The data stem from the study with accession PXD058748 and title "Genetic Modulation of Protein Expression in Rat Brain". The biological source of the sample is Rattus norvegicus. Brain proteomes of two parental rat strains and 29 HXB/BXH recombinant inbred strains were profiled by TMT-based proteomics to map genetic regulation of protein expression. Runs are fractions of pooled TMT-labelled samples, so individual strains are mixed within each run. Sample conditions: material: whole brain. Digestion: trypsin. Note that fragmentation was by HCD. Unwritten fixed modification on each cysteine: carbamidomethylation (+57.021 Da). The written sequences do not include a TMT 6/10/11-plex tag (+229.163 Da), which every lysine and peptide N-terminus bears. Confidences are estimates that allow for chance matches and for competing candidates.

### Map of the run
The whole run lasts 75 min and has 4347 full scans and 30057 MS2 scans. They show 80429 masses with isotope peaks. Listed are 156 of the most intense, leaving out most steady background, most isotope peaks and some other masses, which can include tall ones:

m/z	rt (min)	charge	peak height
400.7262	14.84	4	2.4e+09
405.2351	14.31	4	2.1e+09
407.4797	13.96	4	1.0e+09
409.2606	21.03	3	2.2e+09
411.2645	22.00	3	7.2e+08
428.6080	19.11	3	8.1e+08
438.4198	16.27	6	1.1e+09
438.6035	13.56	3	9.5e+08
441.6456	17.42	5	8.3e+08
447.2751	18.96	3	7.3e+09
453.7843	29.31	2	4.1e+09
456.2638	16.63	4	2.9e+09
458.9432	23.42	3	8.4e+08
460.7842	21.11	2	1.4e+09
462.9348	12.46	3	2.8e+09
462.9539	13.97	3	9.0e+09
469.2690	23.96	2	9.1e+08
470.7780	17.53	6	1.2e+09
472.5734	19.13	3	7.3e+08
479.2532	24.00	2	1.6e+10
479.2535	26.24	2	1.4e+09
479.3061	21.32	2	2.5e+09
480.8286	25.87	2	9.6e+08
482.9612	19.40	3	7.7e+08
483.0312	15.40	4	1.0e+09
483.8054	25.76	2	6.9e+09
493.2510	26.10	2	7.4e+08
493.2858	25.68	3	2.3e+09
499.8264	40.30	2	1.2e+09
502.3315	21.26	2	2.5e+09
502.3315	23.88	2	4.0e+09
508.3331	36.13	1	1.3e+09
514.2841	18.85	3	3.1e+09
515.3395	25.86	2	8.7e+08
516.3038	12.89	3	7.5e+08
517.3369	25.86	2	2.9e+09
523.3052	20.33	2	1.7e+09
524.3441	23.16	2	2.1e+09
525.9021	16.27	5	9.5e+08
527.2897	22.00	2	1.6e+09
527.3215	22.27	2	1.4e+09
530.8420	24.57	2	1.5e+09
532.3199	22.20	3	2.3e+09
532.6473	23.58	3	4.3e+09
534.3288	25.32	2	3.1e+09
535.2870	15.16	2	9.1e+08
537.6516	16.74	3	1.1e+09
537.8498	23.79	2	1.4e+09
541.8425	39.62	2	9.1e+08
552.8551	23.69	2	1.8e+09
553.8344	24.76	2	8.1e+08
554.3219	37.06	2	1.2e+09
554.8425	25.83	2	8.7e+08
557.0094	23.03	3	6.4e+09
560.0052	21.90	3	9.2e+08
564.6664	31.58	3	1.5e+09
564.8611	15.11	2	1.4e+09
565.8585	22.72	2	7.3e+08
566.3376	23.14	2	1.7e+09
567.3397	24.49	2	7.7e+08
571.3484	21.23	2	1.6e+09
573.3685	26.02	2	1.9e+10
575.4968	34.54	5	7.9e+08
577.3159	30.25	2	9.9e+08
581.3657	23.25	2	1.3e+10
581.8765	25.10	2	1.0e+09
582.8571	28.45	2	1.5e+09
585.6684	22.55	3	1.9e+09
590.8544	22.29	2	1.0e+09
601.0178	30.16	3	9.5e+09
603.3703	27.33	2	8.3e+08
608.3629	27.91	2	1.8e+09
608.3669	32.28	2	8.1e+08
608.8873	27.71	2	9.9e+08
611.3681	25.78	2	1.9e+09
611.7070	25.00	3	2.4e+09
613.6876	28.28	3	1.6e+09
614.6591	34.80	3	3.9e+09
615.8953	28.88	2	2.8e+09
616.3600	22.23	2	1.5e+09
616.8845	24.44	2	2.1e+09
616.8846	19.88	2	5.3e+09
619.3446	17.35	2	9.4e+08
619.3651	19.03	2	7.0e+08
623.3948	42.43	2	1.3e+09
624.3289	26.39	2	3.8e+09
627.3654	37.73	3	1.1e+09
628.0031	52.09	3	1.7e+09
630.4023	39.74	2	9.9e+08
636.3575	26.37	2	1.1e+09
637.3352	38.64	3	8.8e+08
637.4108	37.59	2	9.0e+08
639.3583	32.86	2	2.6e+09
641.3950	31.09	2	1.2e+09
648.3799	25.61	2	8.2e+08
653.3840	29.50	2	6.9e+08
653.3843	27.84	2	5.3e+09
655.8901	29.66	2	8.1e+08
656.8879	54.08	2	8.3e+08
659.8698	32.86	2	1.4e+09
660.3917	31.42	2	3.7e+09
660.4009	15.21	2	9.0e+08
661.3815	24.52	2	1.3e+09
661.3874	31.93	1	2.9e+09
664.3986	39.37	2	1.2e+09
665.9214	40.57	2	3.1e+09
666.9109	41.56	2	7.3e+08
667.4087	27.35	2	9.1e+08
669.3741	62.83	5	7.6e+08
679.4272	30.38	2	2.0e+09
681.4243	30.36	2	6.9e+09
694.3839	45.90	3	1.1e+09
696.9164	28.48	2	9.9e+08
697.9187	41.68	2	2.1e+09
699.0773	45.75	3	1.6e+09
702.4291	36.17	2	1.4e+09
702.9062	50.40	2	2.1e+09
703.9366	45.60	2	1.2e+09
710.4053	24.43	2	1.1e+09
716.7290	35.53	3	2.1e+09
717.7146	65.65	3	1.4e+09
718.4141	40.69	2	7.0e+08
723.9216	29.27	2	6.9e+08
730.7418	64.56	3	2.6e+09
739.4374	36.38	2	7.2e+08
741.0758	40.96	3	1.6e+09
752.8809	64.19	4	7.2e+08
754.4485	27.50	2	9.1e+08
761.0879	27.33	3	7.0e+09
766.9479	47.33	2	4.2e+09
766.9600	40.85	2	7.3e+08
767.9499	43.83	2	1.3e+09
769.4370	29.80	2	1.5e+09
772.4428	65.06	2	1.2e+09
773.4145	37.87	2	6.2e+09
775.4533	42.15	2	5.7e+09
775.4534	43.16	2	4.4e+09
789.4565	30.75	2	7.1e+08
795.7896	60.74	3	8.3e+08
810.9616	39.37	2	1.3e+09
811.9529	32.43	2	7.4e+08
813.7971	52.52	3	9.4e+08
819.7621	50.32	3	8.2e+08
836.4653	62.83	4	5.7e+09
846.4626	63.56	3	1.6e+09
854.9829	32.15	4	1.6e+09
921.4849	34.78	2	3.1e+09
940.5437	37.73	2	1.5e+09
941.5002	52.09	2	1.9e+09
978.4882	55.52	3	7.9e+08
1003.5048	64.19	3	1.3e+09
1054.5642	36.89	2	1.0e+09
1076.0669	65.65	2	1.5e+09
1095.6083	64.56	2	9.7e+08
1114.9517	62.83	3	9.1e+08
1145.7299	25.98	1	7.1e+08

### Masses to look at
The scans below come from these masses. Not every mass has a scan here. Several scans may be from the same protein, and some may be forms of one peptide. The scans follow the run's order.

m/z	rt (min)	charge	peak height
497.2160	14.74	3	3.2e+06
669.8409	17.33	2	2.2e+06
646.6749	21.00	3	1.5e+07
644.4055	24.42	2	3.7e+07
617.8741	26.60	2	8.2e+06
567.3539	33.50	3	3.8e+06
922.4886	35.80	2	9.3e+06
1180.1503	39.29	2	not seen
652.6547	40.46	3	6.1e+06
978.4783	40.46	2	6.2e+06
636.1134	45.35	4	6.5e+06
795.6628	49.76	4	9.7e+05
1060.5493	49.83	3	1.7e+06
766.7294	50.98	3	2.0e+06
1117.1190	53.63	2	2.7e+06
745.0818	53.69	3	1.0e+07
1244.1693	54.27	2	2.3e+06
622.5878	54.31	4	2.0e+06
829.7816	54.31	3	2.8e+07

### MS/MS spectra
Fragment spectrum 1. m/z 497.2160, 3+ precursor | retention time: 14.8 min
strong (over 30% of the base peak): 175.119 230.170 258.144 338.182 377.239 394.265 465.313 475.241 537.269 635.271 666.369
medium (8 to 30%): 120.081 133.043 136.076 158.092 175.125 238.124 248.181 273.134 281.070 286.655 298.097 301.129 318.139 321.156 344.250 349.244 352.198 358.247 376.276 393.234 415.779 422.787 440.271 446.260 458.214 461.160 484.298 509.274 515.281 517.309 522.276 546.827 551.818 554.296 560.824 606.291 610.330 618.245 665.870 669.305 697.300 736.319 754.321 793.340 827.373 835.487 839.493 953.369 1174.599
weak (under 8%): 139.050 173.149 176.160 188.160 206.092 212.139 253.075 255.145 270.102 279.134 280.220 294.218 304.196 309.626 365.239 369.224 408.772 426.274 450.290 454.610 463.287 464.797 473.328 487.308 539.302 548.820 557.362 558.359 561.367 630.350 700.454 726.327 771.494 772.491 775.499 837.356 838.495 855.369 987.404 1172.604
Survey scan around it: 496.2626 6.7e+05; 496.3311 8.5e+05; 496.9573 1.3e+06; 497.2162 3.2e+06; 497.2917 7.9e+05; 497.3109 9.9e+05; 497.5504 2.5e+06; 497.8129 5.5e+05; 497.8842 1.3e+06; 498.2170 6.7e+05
Peaks accounted for:
175.12 y1
338.18 y2
475.24 y3
238.12 y3^2
635.27 y4
318.14 y4^2
736.32 y5
793.34 y6
953.37 y7
377.24 b1
537.27 b2
697.30 b3
754.32 b4
855.37 b5
158.09 y1-NH3
321.16 y2-NH3
458.21 y3-NH3
618.25 y4-NH3
309.63 y4-NH3^2
837.36 b5-H2O
349.24 a1
509.27 a2
669.31 a3
726.33 a4
827.37 a5
461.16 internal CHY
120.08 Imm-F
133.04 Imm-C(cam)
136.08 Imm-Y
230.17 tag ion
What it could be:
- FCCGTCHYR, 99%
From: Shisa family member 7 (Shisa7, D3ZPJ0)

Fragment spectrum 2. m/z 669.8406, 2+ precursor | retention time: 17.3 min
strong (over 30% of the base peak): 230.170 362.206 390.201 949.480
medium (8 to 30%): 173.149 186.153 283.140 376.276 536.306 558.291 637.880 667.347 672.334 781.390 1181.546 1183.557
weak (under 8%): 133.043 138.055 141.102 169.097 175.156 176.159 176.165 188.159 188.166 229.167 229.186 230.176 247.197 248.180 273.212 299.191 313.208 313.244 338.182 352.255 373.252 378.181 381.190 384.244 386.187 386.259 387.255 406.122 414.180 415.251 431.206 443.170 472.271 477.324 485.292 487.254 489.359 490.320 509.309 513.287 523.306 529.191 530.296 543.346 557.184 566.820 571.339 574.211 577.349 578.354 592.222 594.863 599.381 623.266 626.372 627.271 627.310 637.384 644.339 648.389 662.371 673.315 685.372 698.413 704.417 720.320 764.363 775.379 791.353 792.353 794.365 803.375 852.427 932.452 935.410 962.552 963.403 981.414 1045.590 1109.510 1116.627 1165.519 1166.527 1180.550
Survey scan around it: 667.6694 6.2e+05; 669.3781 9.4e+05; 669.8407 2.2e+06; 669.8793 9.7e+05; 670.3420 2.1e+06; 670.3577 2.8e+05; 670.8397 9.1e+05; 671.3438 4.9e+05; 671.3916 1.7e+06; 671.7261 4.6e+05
Peaks accounted for:
376.28 y1
536.31 y2
667.35 y3
781.39 y4
852.43 y5
949.48 y6
390.20 b1
487.25 b2
558.29 b3
672.33 b4
803.38 b5
963.40 b6
764.36 y4-NH3
932.45 y6-NH3
362.21 a1
530.30 a3
644.34 a4
775.38 a5
935.41 a6
141.10 internal PA-CO
169.10 internal PA
283.14 internal PAN
406.12 internal NMC
414.18 internal PANM
574.21 internal PANMC
133.04 Imm-C(cam)
230.17 tag ion
What it could be:
- CPANMCK, 99%
From: Phosphoethanolamine/phosphocholine phosphatase 1 (Phospho1, G3V6P4)

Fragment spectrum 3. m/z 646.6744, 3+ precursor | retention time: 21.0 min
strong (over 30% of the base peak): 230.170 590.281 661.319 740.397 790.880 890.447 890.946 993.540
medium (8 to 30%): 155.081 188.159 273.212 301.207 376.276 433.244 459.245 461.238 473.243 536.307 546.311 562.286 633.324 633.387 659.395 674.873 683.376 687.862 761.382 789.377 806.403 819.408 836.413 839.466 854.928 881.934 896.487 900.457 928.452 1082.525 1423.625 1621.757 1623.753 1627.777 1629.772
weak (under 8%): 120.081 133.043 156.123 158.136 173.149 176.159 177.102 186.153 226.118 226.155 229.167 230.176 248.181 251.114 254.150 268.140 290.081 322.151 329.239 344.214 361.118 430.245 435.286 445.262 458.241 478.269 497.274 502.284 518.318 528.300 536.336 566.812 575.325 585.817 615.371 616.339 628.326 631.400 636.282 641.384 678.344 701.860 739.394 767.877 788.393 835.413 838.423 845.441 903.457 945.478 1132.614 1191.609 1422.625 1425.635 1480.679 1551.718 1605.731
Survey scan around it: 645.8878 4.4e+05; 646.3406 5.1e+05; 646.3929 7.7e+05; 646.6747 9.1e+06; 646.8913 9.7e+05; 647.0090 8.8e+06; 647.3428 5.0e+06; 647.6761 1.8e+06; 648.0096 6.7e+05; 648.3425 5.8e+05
Peaks accounted for:
376.28 y1
536.31 y2
683.38 y3
740.40 y4
839.47 y5
896.49 y6
993.54 y7
497.27 y7^2
575.33 y8^2
674.87 y10^2
739.39 y11^2
819.41 y12^2
301.21 b1
461.24 b2
590.28 b3
661.32 b4
789.38 b5
945.48 b6
473.24 b6^2
628.33 b10^2
701.86 b11^2
1132.61 y8-NH3
566.81 y8-NH3^2
928.45 b6-NH3
1082.53 b8-NH3
273.21 a1
433.24 a2
562.29 a3
633.32 a4
761.38 a5
155.08 internal PG
254.15 internal PGV
290.08 internal CE
361.12 internal CEA
458.24 internal PGVGF
120.08 Imm-F
133.04 Imm-C(cam)
230.17 tag ion
What it could be:
- ACEAQRPGVGFCK, 99%
From: Sodium- and chloride-dependent glycine transporter 2 (Slc6a5, P58295)

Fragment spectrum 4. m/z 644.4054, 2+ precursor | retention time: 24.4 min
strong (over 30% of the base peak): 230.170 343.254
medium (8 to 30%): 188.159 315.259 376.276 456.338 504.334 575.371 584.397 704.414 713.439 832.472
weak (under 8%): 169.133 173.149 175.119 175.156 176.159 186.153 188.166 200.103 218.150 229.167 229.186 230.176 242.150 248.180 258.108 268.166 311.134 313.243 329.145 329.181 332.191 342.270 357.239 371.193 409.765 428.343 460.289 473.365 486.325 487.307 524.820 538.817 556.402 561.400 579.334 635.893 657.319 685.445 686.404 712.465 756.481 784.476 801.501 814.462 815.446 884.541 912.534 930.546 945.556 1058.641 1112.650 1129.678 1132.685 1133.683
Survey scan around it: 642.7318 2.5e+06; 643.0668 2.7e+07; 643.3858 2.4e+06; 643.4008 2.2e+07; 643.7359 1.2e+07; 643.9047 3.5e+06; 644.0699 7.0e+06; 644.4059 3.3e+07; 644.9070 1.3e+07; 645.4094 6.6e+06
Peaks accounted for:
376.28 y1
504.33 y2
575.37 y3
704.41 y4
832.47 y5
945.56 y6
343.25 b1
456.34 b2
584.40 b3
713.44 b4
784.48 b5
912.53 b6
486.33 y2-H2O
487.31 y2-NH3
686.40 y4-H2O
814.46 y5-H2O
815.45 y5-NH3
315.26 a1
428.34 a2
556.40 a3
685.45 a4
756.48 a5
884.54 a6
635.89 parent-NH3^2
200.10 internal AQ
242.15 internal IQ
258.11 internal QE
311.13 internal QEA-H2O
329.15 internal QEA
371.19 internal IQE
230.17 tag ion
What it could be:
- LIQEAQK, 99%
From: Phosphoethanolamine/phosphocholine phosphatase 1 (Phospho1, G3V6P4)

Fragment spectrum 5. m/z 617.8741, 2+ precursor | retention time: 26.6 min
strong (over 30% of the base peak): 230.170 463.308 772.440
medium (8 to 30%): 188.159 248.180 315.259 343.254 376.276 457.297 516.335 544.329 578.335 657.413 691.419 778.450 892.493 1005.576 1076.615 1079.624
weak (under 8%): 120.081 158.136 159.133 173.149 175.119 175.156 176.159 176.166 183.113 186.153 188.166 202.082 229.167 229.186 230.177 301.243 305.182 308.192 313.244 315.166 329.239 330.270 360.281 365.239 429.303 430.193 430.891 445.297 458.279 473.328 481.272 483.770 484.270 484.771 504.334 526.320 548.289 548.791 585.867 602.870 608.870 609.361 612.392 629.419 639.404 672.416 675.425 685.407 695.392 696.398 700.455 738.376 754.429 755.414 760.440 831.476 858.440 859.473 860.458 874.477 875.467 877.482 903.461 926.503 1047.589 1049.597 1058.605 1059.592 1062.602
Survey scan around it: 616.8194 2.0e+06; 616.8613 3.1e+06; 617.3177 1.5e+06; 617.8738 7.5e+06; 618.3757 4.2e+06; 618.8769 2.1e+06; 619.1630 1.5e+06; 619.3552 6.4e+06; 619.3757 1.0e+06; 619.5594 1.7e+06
Peaks accounted for:
376.28 y1
463.31 y2
578.34 y3
691.42 y4
778.45 y5
892.49 y6
343.25 b1
457.30 b2
544.33 b3
657.41 b4
772.44 b5
859.47 b6
445.30 y2-H2O
760.44 y5-H2O
874.48 y6-H2O
875.47 y6-NH3
526.32 b3-H2O
639.40 b4-H2O
754.43 b5-H2O
755.41 b5-NH3
315.26 a1
429.30 a2
516.34 a3
629.42 a4
831.48 a6
608.87 parent-H2O^2
609.36 parent-NH3^2
202.08 internal NS
315.17 internal NSL
430.19 internal NSLD
230.17 tag ion
What it could be:
- LNSLDSK, 99%
From: Leucine-rich repeat transmembrane neuronal protein 2 (Lrrtm2, D4A7P2)

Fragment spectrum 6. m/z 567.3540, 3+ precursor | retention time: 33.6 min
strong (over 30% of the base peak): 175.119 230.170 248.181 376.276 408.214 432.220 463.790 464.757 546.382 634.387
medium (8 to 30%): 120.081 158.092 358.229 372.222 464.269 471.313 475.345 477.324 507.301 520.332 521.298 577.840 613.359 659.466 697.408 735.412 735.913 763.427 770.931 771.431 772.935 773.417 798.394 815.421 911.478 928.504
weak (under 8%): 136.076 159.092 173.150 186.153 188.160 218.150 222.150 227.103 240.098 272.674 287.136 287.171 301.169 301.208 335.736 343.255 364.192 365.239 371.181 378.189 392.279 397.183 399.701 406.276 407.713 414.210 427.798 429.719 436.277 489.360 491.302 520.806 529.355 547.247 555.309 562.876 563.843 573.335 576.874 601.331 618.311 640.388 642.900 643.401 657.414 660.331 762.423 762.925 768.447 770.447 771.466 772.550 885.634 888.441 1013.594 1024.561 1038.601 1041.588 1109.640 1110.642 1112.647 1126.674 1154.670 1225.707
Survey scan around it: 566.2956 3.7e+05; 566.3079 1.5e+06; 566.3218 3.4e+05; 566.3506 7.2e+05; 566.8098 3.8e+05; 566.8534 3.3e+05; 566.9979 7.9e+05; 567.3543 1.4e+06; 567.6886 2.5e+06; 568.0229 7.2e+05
Peaks accounted for:
376.28 y1
475.35 y2
546.38 y3
659.47 y4
772.55 y5
885.63 y6
222.15 b2^2
815.42 b5
408.21 b5^2
928.50 b6
464.76 b6^2
1041.59 b7
521.30 b7^2
1154.67 b8
577.84 b8^2
1225.71 b9
613.36 b9^2
529.36 y3-NH3
555.31 b3-NH3
798.39 b5-NH3
399.70 b5-NH3^2
911.48 b6-NH3
1024.56 b7-NH3
1013.59 a7
1126.67 a8
414.21 internal REQ
230.17 tag ion
What it could be:
- GREQDLILAVK, 99%
From: Caskin-2 (Caskin2, A6HKQ8)

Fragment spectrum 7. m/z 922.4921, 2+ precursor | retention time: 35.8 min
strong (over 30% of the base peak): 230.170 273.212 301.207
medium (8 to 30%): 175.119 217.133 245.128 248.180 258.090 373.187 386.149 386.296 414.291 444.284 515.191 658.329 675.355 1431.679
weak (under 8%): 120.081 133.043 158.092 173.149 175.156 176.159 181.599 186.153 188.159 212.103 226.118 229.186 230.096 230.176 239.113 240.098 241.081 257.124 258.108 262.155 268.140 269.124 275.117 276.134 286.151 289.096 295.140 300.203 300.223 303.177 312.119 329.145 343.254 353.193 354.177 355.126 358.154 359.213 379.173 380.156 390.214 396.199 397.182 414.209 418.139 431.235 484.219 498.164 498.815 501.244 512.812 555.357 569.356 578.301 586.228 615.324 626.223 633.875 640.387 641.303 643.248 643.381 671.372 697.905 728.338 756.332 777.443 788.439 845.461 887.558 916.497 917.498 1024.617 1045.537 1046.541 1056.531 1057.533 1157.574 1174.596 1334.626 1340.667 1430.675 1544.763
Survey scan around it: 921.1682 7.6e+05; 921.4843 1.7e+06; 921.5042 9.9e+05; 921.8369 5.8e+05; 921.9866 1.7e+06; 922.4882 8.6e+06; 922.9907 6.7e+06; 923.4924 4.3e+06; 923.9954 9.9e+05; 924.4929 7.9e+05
Peaks accounted for:
175.12 y1
303.18 y2
431.24 y3
578.30 y4
675.36 y5
788.44 y6
845.46 y7
916.50 y8
1045.54 y9
1430.68 y12
301.21 b1
414.29 b2
671.37 b4
1056.53 b8
158.09 y1-NH3
286.15 y2-NH3
414.21 y3-NH3
658.33 y5-NH3
273.21 a1
386.30 a2
643.38 a4
217.13 internal PF-CO
230.10 internal PC-CO
240.10 internal QE-H2O
245.13 internal PF
257.12 internal QQ
258.09 internal PC
258.11 internal QE
276.13 internal FQ
289.10 internal CQ
329.15 internal QEA
373.19 internal PFQ
386.15 internal PCQ
418.14 internal CQE
501.24 internal PFQQ
515.19 internal PCQE
586.23 internal PCQEA
643.25 internal PCQEAG
120.08 Imm-F
133.04 Imm-C(cam)
230.17 tag ion
1046.54 y9 isotope
1057.53 b8 isotope
What it could be:
- AIPCQEAGLPFQQR, 99%
From: MAGUK p55 subfamily member 3 (Mpp3, O88954)

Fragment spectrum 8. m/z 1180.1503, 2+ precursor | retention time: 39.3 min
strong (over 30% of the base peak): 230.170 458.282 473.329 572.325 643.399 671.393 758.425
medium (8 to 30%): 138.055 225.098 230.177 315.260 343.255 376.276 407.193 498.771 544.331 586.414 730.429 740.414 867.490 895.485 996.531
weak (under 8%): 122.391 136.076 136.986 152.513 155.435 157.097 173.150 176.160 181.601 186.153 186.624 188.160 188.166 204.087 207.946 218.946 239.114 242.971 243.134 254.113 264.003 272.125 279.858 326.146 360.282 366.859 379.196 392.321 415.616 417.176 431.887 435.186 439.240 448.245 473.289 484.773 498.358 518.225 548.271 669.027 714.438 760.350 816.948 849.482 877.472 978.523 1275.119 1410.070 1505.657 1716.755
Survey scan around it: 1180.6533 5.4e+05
Peaks accounted for:
376.28 y1
473.33 y2
586.41 y3
343.26 b1
458.28 b2
572.33 b3
671.39 b4
758.43 b5
895.49 b6
996.53 b7
740.41 b5-H2O
877.47 b6-H2O
978.52 b7-H2O
315.26 a1
544.33 a3
643.40 a4
730.43 a5
867.49 a6
225.10 internal SH
239.11 internal HT
243.13 internal IE
254.11 internal PSS-H2O
272.13 internal PSS
326.15 internal SHT
435.19 internal PSSY
548.27 internal PSSYI
136.08 Imm-Y
230.17 tag ion
What it could be:
- LDNVSHTPSSYIETLPK, 99%
From: Nucleosome assembly protein 1-like 4 (Nap1l4, Q5U2Z3)

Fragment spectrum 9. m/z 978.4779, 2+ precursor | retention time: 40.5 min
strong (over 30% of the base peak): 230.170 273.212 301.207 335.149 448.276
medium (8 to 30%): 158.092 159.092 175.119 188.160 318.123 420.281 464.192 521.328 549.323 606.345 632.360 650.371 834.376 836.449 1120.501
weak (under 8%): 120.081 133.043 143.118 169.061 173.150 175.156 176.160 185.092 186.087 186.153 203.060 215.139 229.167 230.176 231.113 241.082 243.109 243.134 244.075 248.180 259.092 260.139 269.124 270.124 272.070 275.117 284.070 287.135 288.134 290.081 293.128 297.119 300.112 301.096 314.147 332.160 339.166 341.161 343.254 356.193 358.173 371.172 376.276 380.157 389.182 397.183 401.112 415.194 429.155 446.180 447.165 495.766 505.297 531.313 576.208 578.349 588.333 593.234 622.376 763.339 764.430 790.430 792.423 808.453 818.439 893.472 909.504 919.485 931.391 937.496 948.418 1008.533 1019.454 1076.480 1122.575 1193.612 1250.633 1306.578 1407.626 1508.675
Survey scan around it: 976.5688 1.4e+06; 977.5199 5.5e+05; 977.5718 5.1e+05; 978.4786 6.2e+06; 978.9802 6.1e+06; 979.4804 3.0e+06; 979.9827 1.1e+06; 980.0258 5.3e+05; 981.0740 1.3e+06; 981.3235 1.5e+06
Peaks accounted for:
175.12 y1
335.15 y2
464.19 y3
593.23 y4
763.34 y6
834.38 y7
948.42 y8
1019.45 y9
1120.50 y10
1306.58 y11
1407.63 y12
1508.68 y13
301.21 b1
448.28 b2
549.32 b3
650.37 b4
836.45 b5
937.50 b6
1008.53 b7
1122.58 b8
1193.61 b9
1250.63 b10
158.09 y1-NH3
318.12 y2-NH3
446.18 y3-H2O
447.17 y3-NH3
576.21 y4-NH3
931.39 y8-NH3
531.31 b3-H2O
632.36 b4-H2O
818.44 b5-H2O
919.49 b6-H2O
273.21 a1
420.28 a2
521.33 a3
622.38 a4
808.45 a5
909.50 a6
186.09 internal AN
215.14 internal IE-CO
241.08 internal EE-H2O
243.11 internal NAG
243.13 internal IE
259.09 internal EE
260.14 internal TW-CO
269.12 internal TAN-H2O
270.12 internal TW-H2O
272.07 internal EC-H2O
287.14 internal TAN
288.13 internal TW
290.08 internal EC
314.15 internal ANAG
356.19 internal NAGI
358.17 internal TANA
371.17 internal TTW-H2O
389.18 internal TTW
120.08 Imm-F
133.04 Imm-C(cam)
159.09 Imm-W
230.17 tag ion
What it could be:
- AFTTWTANAGIEECR, 99%
From: Peroxisomal acyl-coenzyme A oxidase 1 (Acox1, P07872)

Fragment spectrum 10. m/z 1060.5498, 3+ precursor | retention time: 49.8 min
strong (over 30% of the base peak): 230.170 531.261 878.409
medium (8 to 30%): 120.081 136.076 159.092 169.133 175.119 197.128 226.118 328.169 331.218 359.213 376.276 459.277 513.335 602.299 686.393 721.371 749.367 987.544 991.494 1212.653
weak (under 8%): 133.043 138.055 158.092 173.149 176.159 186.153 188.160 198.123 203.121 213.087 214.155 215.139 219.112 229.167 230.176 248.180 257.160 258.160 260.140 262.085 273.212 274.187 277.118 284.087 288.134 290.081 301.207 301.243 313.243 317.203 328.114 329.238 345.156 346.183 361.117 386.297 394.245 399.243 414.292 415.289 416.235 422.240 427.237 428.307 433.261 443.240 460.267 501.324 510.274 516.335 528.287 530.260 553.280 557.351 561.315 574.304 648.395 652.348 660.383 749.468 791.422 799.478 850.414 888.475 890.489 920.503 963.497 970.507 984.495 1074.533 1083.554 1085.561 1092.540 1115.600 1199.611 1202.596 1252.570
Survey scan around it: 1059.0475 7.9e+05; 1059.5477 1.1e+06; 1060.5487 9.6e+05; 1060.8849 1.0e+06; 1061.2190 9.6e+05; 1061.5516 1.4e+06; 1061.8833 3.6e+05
Peaks accounted for:
175.12 y1
274.19 y2
460.27 y3
561.32 y4
660.38 y5
791.42 y6
890.49 y7
987.54 y8
1115.60 y9
1212.65 y10
359.21 b1
416.24 b2
531.26 b3
602.30 b4
749.37 b5
878.41 b6
991.49 b7
1092.54 b8
1252.57 b9
984.50 b14^2
158.09 y1-NH3
257.16 y2-NH3
443.24 y3-NH3
1074.53 b8-H2O
331.22 a1
574.30 a4
721.37 a5
850.41 a6
963.50 a7
169.13 internal PV-CO
197.13 internal PV
198.12 internal PQ-CO
215.14 internal LT
219.11 internal AF
226.12 internal PQ
260.14 internal TW-CO
262.09 internal TC
277.12 internal FE
288.13 internal TW
290.08 internal CE
328.17 internal PVM
361.12 internal CEA
415.29 internal GK
422.24 internal PQPV
427.24 internal PVMV
516.34 internal TGK
528.29 internal PVMVT
553.28 internal PQPVM
652.35 internal PQPVMV
120.08 Imm-F
133.04 Imm-C(cam)
159.09 Imm-W
230.17 tag ion
What it could be:
- EGDAFELTCEATGKPQPVMVTWVR, 99%
From: Cell adhesion molecule 1 (Cadm1, Q6AYP5)

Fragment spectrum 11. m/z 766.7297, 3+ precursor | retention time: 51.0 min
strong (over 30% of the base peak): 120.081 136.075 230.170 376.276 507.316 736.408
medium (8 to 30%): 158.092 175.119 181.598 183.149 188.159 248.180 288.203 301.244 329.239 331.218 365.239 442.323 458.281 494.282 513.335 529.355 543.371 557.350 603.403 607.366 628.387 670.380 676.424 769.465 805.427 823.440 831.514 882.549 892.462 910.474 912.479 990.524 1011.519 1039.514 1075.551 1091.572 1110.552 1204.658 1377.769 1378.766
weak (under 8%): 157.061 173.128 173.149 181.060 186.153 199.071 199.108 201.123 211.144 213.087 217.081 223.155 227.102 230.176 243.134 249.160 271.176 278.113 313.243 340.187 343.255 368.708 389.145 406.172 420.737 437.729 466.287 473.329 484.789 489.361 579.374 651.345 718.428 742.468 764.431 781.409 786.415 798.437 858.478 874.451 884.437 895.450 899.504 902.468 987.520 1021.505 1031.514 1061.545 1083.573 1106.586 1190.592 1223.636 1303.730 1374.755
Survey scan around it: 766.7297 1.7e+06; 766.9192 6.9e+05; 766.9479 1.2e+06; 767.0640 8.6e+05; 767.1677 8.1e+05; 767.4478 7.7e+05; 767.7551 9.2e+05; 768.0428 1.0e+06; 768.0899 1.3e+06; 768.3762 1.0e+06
Peaks accounted for:
376.28 y1
507.32 y2
670.38 y3
798.44 y4
912.48 y5
1075.55 y6
331.22 b1
494.28 b2
607.37 b3
736.41 b4
823.44 b5
910.47 b6
1039.51 b7
1110.55 b8
1223.64 b9
781.41 y4-NH3
895.45 y5-NH3
805.43 b5-H2O
892.46 b6-H2O
1021.51 b7-H2O
466.29 a2
579.37 a3
1011.52 a7
406.17 internal YNQ
136.08 Imm-Y
230.17 tag ion
What it could be:
- TYLESSEALYNQYMK, 99%
From: KIF-binding protein (Kifbp, Q4G074)
Likely co-fragmented peptide: VLTPELYAELR (2+), giving y1 175.12, y2 288.20, b2 442.32, b3 543.37, y5 651.35, y6 764.43, b5 769.47, b6 882.55, y8 990.52, y9 1091.57, y10 1204.66

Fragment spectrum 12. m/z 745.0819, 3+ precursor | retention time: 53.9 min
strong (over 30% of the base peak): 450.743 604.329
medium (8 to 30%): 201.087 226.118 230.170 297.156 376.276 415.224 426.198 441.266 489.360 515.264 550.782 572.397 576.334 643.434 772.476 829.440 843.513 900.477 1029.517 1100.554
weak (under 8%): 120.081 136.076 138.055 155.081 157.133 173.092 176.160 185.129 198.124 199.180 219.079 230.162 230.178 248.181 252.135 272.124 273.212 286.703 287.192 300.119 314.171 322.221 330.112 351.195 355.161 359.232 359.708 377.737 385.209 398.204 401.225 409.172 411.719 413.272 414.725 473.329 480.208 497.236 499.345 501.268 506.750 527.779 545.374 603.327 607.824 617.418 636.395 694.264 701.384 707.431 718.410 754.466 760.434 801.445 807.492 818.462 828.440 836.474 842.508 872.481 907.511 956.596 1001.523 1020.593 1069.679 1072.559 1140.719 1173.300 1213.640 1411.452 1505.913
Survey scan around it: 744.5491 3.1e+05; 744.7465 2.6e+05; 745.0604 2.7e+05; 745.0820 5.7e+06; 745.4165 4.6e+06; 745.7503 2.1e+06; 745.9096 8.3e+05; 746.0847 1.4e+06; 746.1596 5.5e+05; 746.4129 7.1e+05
Peaks accounted for:
376.28 y1
489.36 y2
636.40 y3
707.43 y4
836.47 y5
907.51 y6
1020.59 y7
287.19 b1
441.27 b3
604.33 b4
701.38 b5
829.44 b6
900.48 b7
1029.52 b8
1100.55 b9
1213.64 b10
572.40 y3-CH4SO
643.43 y4-CH4SO
772.48 y5-CH4SO
818.46 y5-H2O
843.51 y6-CH4SO
956.60 y7-CH4SO
1069.68 y8-CH4SO
1140.72 y9-CH4SO
413.27 a3
576.33 a4
801.45 a6
872.48 a7
1001.52 a8
1072.56 a9
155.08 internal PG
157.13 internal AL-CO
173.09 internal AE-CO
185.13 internal AL
198.12 internal PQ-CO
201.09 internal AE
219.08 internal AM(ox)
226.12 internal PQ
272.12 internal AEA
297.16 internal PQA
314.17 internal EAL
385.21 internal AEAL
426.20 internal PQAE
497.24 internal PQAEA
136.08 Imm-Y
230.17 tag ion
What it could be:
- GPGYPQAEALLAEAM(ox)LK, 99%
From: Endophilin-A1 (Sh3gl2, O35179)

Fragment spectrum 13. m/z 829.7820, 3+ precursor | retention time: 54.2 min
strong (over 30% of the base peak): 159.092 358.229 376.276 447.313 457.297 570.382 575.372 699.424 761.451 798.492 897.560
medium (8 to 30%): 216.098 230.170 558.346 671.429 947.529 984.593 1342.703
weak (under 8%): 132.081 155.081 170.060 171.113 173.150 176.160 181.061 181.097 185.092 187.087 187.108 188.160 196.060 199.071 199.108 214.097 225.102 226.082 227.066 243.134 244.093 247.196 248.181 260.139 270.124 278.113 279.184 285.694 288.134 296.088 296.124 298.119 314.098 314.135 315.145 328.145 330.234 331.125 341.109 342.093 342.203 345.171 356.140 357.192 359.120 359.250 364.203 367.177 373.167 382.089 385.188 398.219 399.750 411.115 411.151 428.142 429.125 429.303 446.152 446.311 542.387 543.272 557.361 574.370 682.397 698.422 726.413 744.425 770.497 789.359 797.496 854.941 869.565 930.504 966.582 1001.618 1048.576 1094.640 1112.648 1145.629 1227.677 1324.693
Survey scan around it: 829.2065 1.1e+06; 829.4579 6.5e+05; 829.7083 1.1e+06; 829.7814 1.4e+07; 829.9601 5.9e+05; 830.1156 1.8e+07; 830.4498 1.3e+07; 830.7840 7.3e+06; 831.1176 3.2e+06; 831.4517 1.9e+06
Peaks accounted for:
376.28 y1
447.31 y2
575.37 y3
761.45 y4
947.53 y5
1048.58 y6
1145.63 y7
358.23 b1
457.30 b2
570.38 b3
699.42 b4
798.49 b5
897.56 b6
984.59 b7
1112.65 b8
1227.68 b9
1342.70 b10
359.25 y1-NH3
557.36 y3-H2O
558.35 y3-NH3
744.43 y4-NH3
930.50 y5-NH3
682.40 b4-NH3
966.58 b7-H2O
1094.64 b8-H2O
1324.69 b10-H2O
330.23 a1
429.30 a2
542.39 a3
671.43 a4
770.50 a5
869.57 a6
171.11 internal PT-CO
181.10 internal PT-H2O
187.11 internal VS
199.11 internal PT
216.10 internal SQ
243.13 internal LE
244.09 internal QD
260.14 internal TW-CO
270.12 internal TW-H2O
288.13 internal TW
296.12 internal DPT-H2O
314.14 internal DPT
315.15 internal WQ
331.13 internal SQD
342.20 internal VLE
345.17 internal WW-CO
359.12 internal QDD
367.18 internal PTW-H2O
373.17 internal WW
385.19 internal PTW
446.15 internal SQDD
159.09 Imm-W
230.17 tag ion
What it could be:
- QVLEVVSQDDPTWWQAK, 99%
From: MAGUK p55 subfamily member 3 (Mpp3, O88954)

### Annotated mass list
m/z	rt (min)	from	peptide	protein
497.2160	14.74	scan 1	FCCGTCHYR	Shisa7
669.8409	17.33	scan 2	CPANMCK	Phospho1
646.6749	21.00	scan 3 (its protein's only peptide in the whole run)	ACEAQRPGVGFCK	Slc6a5 (rests on one peptide)
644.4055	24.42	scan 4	LIQEAQK	Phospho1
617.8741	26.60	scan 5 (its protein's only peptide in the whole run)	LNSLDSK	Lrrtm2 (rests on one peptide)
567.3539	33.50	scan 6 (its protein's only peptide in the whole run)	GREQDLILAVK	Caskin2 (rests on one peptide)
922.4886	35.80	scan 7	AIPCQEAGLPFQQR	Mpp3
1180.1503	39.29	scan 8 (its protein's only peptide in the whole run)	LDNVSHTPSSYIETLPK	Nap1l4 (rests on one peptide)
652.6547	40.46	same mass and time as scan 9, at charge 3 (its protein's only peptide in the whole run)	AFTTWTANAGIEECR	Acox1 (rests on one peptide)
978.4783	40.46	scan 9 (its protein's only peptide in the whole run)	AFTTWTANAGIEECR	Acox1 (rests on one peptide)
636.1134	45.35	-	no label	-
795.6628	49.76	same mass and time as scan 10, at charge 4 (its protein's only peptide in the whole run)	EGDAFELTCEATGKPQPVMVTWVR	Cadm1 (rests on one peptide)
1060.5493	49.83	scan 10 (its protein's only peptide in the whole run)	EGDAFELTCEATGKPQPVMVTWVR	Cadm1 (rests on one peptide)
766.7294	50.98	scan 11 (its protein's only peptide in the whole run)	TYLESSEALYNQYMK	Kifbp (rests on one peptide)
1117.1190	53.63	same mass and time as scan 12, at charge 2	GPGYPQAEALLAEAM(ox)LK	Sh3gl2
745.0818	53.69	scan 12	GPGYPQAEALLAEAM(ox)LK	Sh3gl2
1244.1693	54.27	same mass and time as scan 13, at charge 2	QVLEVVSQDDPTWWQAK	Mpp3
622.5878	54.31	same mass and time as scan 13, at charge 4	QVLEVVSQDDPTWWQAK	Mpp3
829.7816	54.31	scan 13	QVLEVVSQDDPTWWQAK	Mpp3

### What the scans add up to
- Scans 2 and 4: 2 peptides of Phosphoethanolamine/phosphocholine phosphatase 1 (Phospho1, G3V6P4). These scans cover residues 229-235 and 289-295 of its 325 residues.
- Scans 7 and 13: 2 peptides of MAGUK p55 subfamily member 3 (Mpp3, O88954). These scans cover residues 244-274 of its 585 residues.